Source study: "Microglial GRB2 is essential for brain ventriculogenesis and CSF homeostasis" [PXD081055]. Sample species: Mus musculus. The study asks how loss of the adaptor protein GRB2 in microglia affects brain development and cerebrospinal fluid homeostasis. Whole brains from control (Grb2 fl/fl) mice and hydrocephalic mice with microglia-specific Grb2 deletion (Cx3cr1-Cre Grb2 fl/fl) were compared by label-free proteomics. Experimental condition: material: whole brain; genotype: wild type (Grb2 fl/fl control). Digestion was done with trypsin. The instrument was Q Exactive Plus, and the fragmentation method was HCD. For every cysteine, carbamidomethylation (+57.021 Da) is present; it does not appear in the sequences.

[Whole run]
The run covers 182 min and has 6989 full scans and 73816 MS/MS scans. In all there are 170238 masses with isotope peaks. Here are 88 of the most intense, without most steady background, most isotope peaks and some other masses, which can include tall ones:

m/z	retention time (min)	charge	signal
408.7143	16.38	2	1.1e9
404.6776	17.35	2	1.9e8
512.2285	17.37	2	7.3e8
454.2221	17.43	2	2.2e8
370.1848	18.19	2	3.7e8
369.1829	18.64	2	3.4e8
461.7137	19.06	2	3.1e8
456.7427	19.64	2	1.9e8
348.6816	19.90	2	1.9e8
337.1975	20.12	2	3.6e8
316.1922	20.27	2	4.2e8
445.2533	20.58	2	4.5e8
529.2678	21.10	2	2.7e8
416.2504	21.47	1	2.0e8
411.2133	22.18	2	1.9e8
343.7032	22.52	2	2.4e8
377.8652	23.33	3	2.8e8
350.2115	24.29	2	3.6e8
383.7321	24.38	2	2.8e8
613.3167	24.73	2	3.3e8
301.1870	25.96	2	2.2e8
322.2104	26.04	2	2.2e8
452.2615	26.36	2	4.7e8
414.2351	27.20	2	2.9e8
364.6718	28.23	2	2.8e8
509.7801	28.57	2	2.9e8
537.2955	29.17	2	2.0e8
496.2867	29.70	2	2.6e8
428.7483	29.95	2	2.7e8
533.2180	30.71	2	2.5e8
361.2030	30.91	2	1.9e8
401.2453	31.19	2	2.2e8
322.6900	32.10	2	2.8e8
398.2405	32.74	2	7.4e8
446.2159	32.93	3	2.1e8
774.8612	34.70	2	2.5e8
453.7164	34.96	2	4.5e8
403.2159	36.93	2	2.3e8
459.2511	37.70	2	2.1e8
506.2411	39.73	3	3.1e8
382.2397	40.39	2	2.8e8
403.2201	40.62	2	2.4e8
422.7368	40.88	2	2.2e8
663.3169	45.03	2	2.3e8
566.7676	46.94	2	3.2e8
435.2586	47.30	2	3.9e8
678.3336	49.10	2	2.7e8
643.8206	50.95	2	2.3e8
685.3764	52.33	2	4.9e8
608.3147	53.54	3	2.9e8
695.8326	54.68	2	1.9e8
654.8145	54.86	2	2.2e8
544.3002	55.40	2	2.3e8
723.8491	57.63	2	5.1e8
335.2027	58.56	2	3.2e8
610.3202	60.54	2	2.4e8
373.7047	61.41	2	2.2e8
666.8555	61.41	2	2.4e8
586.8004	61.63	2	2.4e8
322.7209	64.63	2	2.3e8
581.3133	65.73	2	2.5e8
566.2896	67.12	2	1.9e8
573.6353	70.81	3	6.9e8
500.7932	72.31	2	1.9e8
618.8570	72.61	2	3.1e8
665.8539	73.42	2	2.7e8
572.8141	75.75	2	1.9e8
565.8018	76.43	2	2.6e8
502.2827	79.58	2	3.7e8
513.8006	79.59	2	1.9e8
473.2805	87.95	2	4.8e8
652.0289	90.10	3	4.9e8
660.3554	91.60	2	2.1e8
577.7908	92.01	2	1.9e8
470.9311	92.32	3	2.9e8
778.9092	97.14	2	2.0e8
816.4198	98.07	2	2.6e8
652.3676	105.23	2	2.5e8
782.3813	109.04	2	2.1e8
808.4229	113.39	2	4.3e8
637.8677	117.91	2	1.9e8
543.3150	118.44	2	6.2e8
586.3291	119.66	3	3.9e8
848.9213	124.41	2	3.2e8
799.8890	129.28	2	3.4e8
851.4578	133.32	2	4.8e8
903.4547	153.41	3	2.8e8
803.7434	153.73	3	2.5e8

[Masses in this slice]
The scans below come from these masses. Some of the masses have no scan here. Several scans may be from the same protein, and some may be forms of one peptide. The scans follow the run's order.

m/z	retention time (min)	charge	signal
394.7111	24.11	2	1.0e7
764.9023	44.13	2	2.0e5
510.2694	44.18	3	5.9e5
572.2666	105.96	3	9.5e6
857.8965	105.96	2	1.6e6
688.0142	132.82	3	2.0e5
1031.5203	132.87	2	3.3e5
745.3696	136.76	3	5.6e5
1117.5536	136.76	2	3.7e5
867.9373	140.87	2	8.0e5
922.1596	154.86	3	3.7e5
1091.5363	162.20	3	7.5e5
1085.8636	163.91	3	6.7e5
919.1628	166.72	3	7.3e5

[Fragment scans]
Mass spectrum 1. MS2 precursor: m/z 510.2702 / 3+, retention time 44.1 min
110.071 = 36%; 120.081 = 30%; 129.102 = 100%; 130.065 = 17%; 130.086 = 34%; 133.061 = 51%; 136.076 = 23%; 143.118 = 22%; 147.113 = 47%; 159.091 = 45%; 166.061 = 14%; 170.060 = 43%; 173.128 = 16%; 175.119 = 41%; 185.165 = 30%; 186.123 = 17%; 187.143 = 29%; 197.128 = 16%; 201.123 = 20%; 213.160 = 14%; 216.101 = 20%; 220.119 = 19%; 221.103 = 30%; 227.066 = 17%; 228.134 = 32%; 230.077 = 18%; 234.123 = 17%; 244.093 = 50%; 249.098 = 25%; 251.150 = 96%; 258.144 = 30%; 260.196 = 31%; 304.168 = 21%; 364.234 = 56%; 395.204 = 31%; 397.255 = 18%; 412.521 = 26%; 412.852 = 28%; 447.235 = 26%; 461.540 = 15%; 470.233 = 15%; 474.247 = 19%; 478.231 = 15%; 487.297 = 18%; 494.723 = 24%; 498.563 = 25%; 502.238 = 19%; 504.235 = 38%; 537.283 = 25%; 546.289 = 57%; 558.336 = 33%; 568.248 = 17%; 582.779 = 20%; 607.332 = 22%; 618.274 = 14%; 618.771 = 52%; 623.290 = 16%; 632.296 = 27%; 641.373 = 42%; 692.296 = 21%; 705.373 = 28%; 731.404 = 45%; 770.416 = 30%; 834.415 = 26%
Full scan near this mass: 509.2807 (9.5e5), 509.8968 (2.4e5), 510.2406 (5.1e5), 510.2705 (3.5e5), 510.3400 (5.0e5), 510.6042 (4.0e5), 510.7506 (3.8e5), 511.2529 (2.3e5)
Assigned peaks:
- 147.113: y1 +K
- 546.289: y5
- 731.404: y7 +GK
- 537.283: y10++ +NDI
- 244.093: b2 +DQ
- 129.102: y1-H2O
- 130.086: y1-NH3
- 258.144: y2-NH3
- 227.066: b2-NH3
Likeliest peptide: DQLVNDIGKPSSQK [probable]
Protein: Diacylglycerol kinase eta (Dgkh, D3YXJ0)

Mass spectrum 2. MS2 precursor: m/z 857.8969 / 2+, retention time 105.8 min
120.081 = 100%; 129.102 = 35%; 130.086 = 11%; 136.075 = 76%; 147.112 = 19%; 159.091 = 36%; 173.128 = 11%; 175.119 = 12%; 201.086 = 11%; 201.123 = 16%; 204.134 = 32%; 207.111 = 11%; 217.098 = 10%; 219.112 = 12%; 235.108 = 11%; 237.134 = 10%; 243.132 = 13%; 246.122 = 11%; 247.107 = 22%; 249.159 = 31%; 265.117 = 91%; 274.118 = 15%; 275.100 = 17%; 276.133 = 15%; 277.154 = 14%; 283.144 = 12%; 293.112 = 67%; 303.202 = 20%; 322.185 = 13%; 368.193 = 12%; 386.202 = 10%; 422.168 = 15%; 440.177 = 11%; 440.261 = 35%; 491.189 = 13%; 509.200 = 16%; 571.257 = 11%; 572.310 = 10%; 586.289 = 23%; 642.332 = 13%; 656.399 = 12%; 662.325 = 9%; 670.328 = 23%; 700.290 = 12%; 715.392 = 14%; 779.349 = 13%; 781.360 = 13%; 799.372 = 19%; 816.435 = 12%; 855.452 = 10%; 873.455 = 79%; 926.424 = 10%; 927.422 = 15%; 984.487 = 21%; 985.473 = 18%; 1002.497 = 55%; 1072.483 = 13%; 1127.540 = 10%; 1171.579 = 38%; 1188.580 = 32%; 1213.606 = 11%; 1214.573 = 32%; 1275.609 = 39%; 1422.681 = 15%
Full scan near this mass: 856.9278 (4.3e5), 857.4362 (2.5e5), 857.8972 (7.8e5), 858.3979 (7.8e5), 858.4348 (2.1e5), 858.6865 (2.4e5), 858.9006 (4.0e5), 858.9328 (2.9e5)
Assigned peaks:
- 147.112: y1 +K
- 204.134: y2 +G
- 303.202: y3 +V
- 440.261: y4 +H
- 715.392: y6 +FQ
- 816.435: y7 +T
- 873.455: y8 +G
- 1002.497: y9 +E
- 1188.580: y10 +W
- 1275.609: y11 +S
- 1422.681: y12 +F
- 293.112: b2 +EY
- 440.177: b3 +F
- 129.102: y1-H2O
- 130.086: y1-NH3
- 855.452: y8-H2O
- 984.487: y9-H2O
- 985.473: y9-NH3
- 275.100: b2-H2O
- 422.168: b3-H2O
- 509.200: b4-H2O
- 265.117: a2
- 207.111: FS-CO internal
- 217.098: FS-H2O internal
- 235.108: FS internal
- 237.134: HV internal
- 246.122: SW-CO internal
- 274.118: SW internal
- 276.133: FQ internal
- 120.081: F immonium
- 136.075: Y immonium
- 159.091: W immonium
Likeliest peptide: EYFSWEGTFQHVGK [confident]
Protein: Elongation factor 1-gamma (Eef1g, Q9D8N0)

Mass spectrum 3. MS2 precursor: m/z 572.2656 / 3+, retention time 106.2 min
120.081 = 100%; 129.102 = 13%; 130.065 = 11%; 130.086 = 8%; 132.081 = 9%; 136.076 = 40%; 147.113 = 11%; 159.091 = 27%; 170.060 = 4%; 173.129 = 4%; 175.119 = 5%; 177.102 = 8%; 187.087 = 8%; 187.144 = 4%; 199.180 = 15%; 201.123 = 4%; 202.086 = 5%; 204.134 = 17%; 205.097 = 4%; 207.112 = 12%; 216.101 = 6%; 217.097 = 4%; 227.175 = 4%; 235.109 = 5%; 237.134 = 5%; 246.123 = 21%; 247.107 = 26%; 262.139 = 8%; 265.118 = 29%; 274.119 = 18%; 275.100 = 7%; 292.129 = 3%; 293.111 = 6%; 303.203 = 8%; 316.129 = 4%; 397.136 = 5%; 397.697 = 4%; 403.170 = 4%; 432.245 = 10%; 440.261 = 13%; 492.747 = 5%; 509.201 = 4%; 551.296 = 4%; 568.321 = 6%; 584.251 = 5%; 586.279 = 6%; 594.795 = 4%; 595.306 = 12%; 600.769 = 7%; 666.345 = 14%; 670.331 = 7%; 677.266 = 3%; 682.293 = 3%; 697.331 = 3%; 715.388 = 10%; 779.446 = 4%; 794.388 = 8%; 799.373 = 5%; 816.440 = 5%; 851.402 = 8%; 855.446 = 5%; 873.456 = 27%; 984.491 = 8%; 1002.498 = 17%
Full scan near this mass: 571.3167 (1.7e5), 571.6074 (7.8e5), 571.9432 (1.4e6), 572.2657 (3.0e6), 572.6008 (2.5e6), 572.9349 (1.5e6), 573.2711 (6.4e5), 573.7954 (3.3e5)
Same neutral mass as scan 2, in a different charge state and at about the same time. Shared peaks include scan 2's y1, y2, y3, y4, y6, y7, y8 and y9.
Assigned peaks:
- 147.113: y1 +K
- 204.134: y2 +G
- 303.203: y3 +V
- 440.261: y4 +H
- 568.321: y5 +Q
- 715.388: y6 +F
- 816.440: y7 +T
- 873.456: y8 +G
- 1002.498: y9 +E
- 594.795: y10++ +W
- 293.111: b2 +EY
- 129.102: y1-H2O
- 130.086: y1-NH3
- 551.296: y5-NH3
- 855.446: y8-H2O
- 984.491: y9-H2O
- 492.747: y9-H2O++
- 586.279: y10-NH3++
- 275.100: b2-H2O
- 509.201: b4-H2O
- 265.118: a2
- 207.112: FS-CO internal
- 217.097: FS-H2O internal
- 235.109: FS internal
- 237.134: HV internal
- 246.123: SW-CO internal
- 274.119: SW internal
- 316.129: WE internal
- 584.251: YFSW internal
- 120.081: F immonium
- 136.076: Y immonium
- 159.091: W immonium
Likeliest peptide: EYFSWEGTFQHVGK [confident]
Protein: Elongation factor 1-gamma (Eef1g, Q9D8N0)

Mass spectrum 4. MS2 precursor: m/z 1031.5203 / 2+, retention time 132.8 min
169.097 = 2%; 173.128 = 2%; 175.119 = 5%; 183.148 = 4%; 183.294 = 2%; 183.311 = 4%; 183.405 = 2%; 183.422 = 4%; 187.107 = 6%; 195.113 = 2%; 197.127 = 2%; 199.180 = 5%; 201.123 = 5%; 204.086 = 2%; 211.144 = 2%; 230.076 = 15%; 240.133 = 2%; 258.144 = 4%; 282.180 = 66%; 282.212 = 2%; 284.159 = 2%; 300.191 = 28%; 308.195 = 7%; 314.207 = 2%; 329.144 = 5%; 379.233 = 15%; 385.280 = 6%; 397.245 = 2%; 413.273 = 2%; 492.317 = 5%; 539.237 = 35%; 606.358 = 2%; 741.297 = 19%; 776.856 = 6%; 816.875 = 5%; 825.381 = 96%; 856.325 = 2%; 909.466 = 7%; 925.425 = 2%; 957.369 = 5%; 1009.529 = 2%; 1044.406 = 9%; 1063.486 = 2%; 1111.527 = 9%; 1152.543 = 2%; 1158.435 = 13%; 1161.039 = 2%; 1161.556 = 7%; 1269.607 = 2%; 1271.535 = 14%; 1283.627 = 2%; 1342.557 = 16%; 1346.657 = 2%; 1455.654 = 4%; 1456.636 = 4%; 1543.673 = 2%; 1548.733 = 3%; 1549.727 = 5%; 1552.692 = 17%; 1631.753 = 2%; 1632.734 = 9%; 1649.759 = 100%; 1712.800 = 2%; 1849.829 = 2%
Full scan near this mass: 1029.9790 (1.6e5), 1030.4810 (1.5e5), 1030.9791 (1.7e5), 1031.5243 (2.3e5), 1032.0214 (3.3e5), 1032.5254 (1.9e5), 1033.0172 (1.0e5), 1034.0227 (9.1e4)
Assigned peaks:
- 175.119: y1 +R
- 539.237: y4 +GFC
- 741.297: y6 +SD
- 856.325: y7 +D
- 957.369: y8 +T
- 1044.406: y9 +S
- 1158.435: y10 +N
- 1271.535: y11 +L
- 1342.557: y12 +A
- 1455.654: y13 +I
- 1552.692: y14 +P
- 776.856: y14++
- 1649.759: y15 +P
- 825.381: y15++
- 187.107: b2 +VS
- 300.191: b3 +I
- 413.273: b4 +I
- 1631.753: y15-H2O
- 1632.734: y15-NH3
- 816.875: y15-NH3++
- 169.097: b2-H2O
- 282.180: b3-H2O
- 492.317: b5-H2O
- 385.280: a4
- 173.128: SI-CO internal
- 183.148: IP-CO internal
- 195.113: PP internal
- 201.123: SI internal
- 211.144: IP internal
- 308.195: IPP internal
- 314.207: SII internal
- 379.233: PPIA internal
- 606.358: PPIALN internal
Likeliest peptide: VSIIPPIALNSTDSDGFCR [confident]
Protein: Diacylglycerol kinase eta (Dgkh, D3YXJ0)

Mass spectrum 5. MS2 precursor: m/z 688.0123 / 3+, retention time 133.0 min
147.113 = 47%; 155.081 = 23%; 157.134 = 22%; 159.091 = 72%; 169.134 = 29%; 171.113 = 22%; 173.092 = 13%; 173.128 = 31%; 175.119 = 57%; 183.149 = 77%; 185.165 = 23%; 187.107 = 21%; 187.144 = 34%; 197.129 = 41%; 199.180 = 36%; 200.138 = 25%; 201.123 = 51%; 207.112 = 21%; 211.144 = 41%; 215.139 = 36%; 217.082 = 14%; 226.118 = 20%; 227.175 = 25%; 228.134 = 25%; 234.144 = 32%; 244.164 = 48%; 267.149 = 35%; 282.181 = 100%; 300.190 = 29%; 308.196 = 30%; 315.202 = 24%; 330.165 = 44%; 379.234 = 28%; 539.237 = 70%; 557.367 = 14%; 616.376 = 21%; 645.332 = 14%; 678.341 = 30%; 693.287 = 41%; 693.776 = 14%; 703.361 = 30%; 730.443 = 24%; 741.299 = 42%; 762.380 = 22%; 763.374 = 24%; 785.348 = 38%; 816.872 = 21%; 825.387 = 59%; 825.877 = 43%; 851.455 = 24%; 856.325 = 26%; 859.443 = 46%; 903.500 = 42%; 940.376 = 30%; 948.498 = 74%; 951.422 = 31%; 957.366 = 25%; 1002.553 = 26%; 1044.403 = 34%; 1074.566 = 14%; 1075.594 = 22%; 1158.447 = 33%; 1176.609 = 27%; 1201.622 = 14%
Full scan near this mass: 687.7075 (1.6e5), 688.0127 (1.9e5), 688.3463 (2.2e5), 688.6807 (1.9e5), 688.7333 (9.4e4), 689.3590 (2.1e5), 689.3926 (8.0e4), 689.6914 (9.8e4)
Same neutral mass as scan 4, in a different charge state and at about the same time. Recurring here: scan 4's y1, y4, y6, y7, y8, y9, y10 and y15++.
Assigned peaks:
- 175.119: y1 +R
- 539.237: y4 +GFC
- 741.299: y6 +SD
- 856.325: y7 +D
- 957.366: y8 +T
- 1044.403: y9 +S
- 1158.447: y10 +N
- 825.387: y15++
- 187.107: b2 +VS
- 300.190: b3 +I
- 816.872: y15-NH3++
- 282.181: b3-H2O
- 308.196: IPP internal
- 379.234: PPIA internal
Likeliest peptide: VSIIPPIALNSTDSDGFCR [confident]
Protein: Diacylglycerol kinase eta (Dgkh, D3YXJ0)

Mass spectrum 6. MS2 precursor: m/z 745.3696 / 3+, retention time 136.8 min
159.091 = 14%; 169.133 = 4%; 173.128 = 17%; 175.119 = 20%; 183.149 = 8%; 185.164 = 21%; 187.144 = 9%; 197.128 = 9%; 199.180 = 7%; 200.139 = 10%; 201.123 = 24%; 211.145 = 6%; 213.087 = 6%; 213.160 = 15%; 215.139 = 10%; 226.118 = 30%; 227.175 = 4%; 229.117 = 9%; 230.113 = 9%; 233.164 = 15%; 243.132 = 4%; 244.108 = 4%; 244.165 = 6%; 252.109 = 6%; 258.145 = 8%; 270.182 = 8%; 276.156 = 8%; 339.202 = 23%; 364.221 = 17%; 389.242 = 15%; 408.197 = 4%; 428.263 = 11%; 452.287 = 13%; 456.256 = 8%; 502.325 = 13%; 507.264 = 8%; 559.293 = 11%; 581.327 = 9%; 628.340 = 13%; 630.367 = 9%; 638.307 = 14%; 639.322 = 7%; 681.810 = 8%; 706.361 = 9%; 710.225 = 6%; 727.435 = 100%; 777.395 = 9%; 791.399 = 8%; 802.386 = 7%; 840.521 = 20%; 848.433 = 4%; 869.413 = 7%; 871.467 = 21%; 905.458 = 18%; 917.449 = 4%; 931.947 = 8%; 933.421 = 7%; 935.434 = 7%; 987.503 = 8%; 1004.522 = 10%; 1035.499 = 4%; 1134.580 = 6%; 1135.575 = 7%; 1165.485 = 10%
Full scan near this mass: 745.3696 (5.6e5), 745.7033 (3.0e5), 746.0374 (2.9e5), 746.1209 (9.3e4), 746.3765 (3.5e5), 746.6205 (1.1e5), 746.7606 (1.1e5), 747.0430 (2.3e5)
Assigned peaks:
- 276.156: y2 +EK
- 389.242: y3 +L
- 502.325: y4 +I
- 727.435: y6 +PQ
- 364.221: y6++
- 840.521: y7 +L
- 213.160: b2 +VL
- 270.182: b3 +G
- 456.256: b4 +W
- 935.434: b9
- 1165.485: b11 +DD
- 258.145: y2-H2O
- 639.322: b7-H2O
- 802.386: b8-H2O
- 185.164: a2
- 428.263: a4
- 339.202: QLP internal
- 452.287: LPQI internal
- 581.327: PQILE internal
- 159.091: W immonium
Likeliest peptide: VLGWGGSYDDDTQLPQILEK [confident]
Protein: Diacylglycerol kinase eta (Dgkh, D3YXJ0)

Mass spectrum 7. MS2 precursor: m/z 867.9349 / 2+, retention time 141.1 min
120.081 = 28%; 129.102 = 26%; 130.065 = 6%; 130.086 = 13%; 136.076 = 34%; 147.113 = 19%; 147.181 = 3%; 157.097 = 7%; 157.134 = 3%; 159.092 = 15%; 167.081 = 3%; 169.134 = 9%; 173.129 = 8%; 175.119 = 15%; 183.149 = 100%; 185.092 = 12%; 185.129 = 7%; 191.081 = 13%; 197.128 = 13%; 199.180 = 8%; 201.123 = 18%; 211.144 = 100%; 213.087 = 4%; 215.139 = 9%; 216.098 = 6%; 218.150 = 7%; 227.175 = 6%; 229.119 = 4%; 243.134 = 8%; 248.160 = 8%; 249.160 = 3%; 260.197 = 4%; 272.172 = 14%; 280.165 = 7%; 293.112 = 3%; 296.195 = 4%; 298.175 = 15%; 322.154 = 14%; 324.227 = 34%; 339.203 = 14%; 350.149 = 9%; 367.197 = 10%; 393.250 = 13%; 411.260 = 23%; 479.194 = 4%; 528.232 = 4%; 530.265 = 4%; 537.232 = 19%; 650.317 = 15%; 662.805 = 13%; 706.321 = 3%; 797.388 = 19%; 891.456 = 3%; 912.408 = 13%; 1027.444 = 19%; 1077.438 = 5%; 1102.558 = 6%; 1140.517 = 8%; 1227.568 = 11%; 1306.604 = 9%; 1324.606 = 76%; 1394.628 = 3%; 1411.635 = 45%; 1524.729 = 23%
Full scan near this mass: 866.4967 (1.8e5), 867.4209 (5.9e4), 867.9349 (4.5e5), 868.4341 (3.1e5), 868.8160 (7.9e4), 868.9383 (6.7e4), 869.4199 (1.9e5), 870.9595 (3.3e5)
Assigned peaks:
- 147.113: y1 +K
- 248.160: y2 +T
- 537.232: y4 +CE
- 650.317: y5 +L
- 797.388: y6 +F
- 912.408: y7 +D
- 1027.444: y8 +D
- 1140.517: y9 +I
- 1227.568: y10 +S
- 1324.606: y11 +P
- 662.805: y11++
- 1411.635: y12 +S
- 706.321: y12++
- 1524.729: y13 +L
- 211.144: b2 +PL
- 324.227: b3 +L
- 411.260: b4 +S
- 129.102: y1-H2O
- 130.086: y1-NH3
- 1306.604: y11-H2O
- 1394.628: y12-NH3
- 393.250: b4-H2O
- 183.149: a2
- 157.097: SP-CO internal
- 167.081: SP-H2O internal
- 173.129: LS-CO internal
- 185.092: SP internal
- 199.180: LL-CO internal
- 201.123: LS internal
- 227.175: LL internal
- 229.119: ID internal
- 280.165: LSP-H2O internal
- 298.175: LSP internal
- 528.232: PSIDD internal
- 120.081: F immonium
Likeliest peptide: PLLSPSIDDFLCETK [confident]
Protein: PEX5-related protein (Pex5l, Q8C437)

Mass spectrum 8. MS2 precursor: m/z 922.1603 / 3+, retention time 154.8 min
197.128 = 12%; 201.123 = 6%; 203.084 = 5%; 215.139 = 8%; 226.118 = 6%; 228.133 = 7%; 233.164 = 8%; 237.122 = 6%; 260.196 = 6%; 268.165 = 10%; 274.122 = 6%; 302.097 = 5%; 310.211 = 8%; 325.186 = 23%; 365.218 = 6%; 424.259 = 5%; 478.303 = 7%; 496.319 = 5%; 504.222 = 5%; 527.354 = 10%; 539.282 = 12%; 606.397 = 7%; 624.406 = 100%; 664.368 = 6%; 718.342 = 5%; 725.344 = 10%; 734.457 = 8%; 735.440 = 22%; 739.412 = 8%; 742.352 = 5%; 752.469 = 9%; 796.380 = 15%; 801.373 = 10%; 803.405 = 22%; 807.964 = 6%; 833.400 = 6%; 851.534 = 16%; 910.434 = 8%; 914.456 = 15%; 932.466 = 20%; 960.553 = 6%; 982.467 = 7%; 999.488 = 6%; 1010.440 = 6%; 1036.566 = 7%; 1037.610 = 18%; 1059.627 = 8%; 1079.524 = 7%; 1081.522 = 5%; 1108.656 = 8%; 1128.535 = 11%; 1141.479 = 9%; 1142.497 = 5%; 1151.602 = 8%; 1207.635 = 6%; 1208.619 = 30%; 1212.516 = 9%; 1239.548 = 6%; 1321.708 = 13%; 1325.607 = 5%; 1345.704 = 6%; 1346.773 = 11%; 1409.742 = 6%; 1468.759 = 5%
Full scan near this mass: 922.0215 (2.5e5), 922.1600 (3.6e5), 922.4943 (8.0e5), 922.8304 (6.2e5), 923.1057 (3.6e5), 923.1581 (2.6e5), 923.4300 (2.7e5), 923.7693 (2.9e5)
Assigned peaks:
- 260.196: y2 +IK
- 527.354: y5 +PGI
- 624.406: y6 +P
- 752.469: y7 +Q
- 851.534: y8 +V
- 1037.610: y9 +W
- 1108.656: y10 +A
- 1409.742: y13 +DGE
- 215.139: b2 +IT
- 833.400: b8
- 932.466: b9 +V
- 735.440: y7-NH3
- 197.128: b2-H2O
- 310.211: b3-H2O
- 914.456: b9-H2O
- 268.165: PGI internal
- 302.097: GDE internal
- 325.186: PVQ internal
- 365.218: PPGI internal
- 478.303: PPGII internal
- 539.282: PVQVD internal
Likeliest peptide: ITIFGDEGVPVQVDGEAWVQPPGIIK [probable]
Protein: Diacylglycerol kinase eta (Dgkh, D3YXJ0)

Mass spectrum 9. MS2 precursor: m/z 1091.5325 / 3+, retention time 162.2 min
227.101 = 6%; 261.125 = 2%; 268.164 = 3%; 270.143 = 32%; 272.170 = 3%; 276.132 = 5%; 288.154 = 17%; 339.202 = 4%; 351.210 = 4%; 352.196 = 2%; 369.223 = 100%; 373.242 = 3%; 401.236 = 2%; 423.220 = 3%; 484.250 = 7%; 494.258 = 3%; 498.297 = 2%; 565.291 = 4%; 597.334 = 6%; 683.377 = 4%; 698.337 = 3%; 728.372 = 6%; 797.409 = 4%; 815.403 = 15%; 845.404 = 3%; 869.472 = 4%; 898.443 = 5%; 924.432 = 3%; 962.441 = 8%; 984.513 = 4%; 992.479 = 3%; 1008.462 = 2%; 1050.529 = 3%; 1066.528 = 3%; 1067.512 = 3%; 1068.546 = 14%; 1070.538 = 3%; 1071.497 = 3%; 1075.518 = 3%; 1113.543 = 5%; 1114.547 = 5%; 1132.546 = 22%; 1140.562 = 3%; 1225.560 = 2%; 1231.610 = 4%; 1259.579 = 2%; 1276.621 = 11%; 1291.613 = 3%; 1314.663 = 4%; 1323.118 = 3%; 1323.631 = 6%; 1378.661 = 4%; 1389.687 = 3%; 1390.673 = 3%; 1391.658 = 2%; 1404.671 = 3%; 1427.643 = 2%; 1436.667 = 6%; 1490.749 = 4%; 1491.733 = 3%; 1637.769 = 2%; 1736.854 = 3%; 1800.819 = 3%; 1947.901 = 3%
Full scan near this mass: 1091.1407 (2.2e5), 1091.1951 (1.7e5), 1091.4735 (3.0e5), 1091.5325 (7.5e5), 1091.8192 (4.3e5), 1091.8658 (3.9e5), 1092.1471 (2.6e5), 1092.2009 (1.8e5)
Assigned peaks:
- 683.377: y6
- 869.472: y8 +SV
- 984.513: y9 +D
- 1113.543: y10 +E
- 1276.621: y11 +Y
- 1389.687: y12 +I
- 1490.749: y13 +T
- 1637.769: y14 +M[+15.9949]
- 1800.819: y15 +Y
- 1947.901: y16 +F
- 1323.118: y23++
- 288.154: b3 +SSL
- 401.236: b4 +L
- 498.297: b5 +P
- 484.250: y9-NH3++
- 1259.579: y11-NH3
- 1427.643: y25-NH3++
- 270.143: b3-H2O
- 373.242: a4
- 268.164: PVA internal
- 339.202: PVAA internal
- 352.196: HLT internal
- 423.220: PEPV internal
- 494.258: PEPVA internal
- 565.291: PEPVAA internal
- 1114.547: y10 13C
Likeliest peptide: SSLLPEPVAATEEFYM[+15.9949]TIYEDSVANHLTK via the M+1 peak [confident]
Protein: Diacylglycerol kinase eta (Dgkh, D3YXJ0)

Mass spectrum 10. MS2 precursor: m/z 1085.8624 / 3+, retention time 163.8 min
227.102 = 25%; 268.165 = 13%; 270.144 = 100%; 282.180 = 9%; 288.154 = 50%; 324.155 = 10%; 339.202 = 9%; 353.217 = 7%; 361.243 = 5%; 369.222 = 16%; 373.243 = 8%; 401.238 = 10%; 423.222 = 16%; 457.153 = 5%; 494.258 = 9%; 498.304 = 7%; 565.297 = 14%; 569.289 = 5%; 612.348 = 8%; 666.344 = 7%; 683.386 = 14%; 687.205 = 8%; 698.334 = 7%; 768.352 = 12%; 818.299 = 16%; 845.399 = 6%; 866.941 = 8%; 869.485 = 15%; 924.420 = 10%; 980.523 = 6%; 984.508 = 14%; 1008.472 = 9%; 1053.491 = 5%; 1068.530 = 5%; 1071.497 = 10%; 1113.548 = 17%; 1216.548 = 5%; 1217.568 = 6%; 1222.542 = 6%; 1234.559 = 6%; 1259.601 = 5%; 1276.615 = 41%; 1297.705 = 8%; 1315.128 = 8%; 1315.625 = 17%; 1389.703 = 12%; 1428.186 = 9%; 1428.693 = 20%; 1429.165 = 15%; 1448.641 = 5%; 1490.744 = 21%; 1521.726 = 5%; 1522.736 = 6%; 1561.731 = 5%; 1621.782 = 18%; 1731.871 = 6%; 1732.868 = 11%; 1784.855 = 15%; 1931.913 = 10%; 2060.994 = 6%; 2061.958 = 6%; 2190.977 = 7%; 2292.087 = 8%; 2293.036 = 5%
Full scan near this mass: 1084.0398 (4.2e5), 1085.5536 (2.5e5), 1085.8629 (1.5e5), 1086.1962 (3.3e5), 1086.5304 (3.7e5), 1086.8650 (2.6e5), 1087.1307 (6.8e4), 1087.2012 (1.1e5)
Assigned peaks:
- 361.243: y3 +LTK
- 498.304: y4 +H
- 612.348: y5 +N
- 683.386: y6 +A
- 869.485: y8 +SV
- 984.508: y9 +D
- 1113.548: y10 +E
- 1276.615: y11 +Y
- 1389.703: y12 +I
- 1490.744: y13 +T
- 1621.782: y14 +M
- 1784.855: y15 +Y
- 1931.913: y16 +F
- 2060.994: y17 +E
- 1315.128: y23++
- 1428.186: y25++ +PE
- 288.154: b3 +SSL
- 401.238: b4 +L
- 666.344: y6-NH3
- 1259.601: y11-NH3
- 270.144: b3-H2O
- 373.243: a4
- 227.102: PE internal
- 268.165: PVA internal
- 324.155: PEP internal
- 339.202: PVAA internal
- 423.222: PEPV internal
- 494.258: PEPVA internal
- 565.297: PEPVAA internal
- 569.289: PVAATE internal
- 1315.625: y23++ 13C
- 1428.693: y25++ 13C
Likeliest peptide: SSLLPEPVAATEEFYMTIYEDSVANHLTK [confident]
Protein: Diacylglycerol kinase eta (Dgkh, D3YXJ0)

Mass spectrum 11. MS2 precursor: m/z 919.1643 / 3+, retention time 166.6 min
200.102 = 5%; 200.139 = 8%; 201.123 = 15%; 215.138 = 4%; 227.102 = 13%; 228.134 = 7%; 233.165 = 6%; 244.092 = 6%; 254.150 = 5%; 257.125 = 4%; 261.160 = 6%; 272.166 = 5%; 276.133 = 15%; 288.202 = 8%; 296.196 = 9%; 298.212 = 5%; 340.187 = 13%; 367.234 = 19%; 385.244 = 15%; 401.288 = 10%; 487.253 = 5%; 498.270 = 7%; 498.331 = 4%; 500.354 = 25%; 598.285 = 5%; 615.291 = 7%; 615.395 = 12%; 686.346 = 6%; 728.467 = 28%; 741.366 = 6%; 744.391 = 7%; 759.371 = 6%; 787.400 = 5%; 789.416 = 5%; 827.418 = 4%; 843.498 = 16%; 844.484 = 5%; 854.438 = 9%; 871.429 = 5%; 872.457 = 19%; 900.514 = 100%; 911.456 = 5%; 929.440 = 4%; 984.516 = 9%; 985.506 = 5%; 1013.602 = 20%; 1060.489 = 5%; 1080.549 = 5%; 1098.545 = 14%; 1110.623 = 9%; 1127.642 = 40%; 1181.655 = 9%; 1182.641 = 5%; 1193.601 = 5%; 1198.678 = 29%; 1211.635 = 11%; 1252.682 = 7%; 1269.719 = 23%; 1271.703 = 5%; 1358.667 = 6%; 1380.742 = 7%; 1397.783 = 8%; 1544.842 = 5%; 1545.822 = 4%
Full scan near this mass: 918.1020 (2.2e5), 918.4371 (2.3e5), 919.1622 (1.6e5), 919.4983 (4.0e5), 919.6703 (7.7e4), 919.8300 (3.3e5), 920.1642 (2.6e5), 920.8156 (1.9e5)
Assigned peaks:
- 288.202: y2 +LR
- 401.288: y3 +L
- 500.354: y4 +V
- 728.467: y6 +LD
- 843.498: y7 +D
- 900.514: y8 +G
- 1013.602: y9 +L
- 1127.642: y10 +N
- 1198.678: y11 +A
- 1269.719: y12 +A
- 1397.783: y13 +Q
- 1544.842: y14 +F
- 298.212: b3 +IAL
- 385.244: b4 +S
- 498.331: b5 +L
- 744.391: b7 +MD
- 872.457: b8 +Q
- 1098.545: b10 +PE
- 1211.635: b11 +L
- 1110.623: y10-NH3
- 1181.655: y11-NH3
- 1252.682: y12-NH3
- 1380.742: y13-NH3
- 367.234: b4-H2O
- 854.438: b8-H2O
- 1080.549: b10-H2O
- 200.102: QA internal
- 200.139: NL-CO internal
- 201.123: LS internal
- 227.102: PE internal
- 228.134: NL internal
- 233.165: LF-CO internal
- 244.092: DQ internal
- 257.125: AAN internal
- 261.160: LF internal
- 276.133: FQ internal
- 340.187: PEL internal
- 487.253: PELF internal
- 686.346: PELFQA internal
Likeliest peptide: IALSLMDQPELFQAANLGDLDVLLR [confident]
Protein: PEX5-related protein (Pex5l, Q8C437)

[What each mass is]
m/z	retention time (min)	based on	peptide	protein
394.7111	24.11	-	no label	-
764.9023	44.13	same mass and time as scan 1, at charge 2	DQLVNDIGKPSSQK	Dgkh
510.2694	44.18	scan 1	DQLVNDIGKPSSQK	Dgkh
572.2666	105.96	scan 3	EYFSWEGTFQHVGK	Eef1g
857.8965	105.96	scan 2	EYFSWEGTFQHVGK	Eef1g
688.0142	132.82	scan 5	VSIIPPIALNSTDSDGFCR	Dgkh
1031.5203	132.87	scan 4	VSIIPPIALNSTDSDGFCR	Dgkh
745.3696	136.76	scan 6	VLGWGGSYDDDTQLPQILEK	Dgkh
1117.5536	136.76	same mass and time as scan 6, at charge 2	VLGWGGSYDDDTQLPQILEK	Dgkh
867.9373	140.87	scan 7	PLLSPSIDDFLCETK	Pex5l
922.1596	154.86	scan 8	ITIFGDEGVPVQVDGEAWVQPPGIIK	Dgkh
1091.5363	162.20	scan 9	SSLLPEPVAATEEFYM[+15.9949]TIYEDSVANHLTK via the M+1 peak	Dgkh
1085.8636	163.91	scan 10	SSLLPEPVAATEEFYMTIYEDSVANHLTK	Dgkh
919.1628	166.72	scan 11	IALSLMDQPELFQAANLGDLDVLLR	Pex5l

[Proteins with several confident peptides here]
- Scans 1, 4, 5, 6, 8, 9 and 10: 5 peptides of Diacylglycerol kinase eta (Dgkh, D3YXJ0). These scans cover residues 302-320, 423-442, 467-495, 594-607 and 903-928 of its 1211 residues.
- Scans 7 and 11: 2 peptides of PEX5-related protein (Pex5l, Q8C437). These scans cover residues 17-31 and 537-561 of its 567 residues.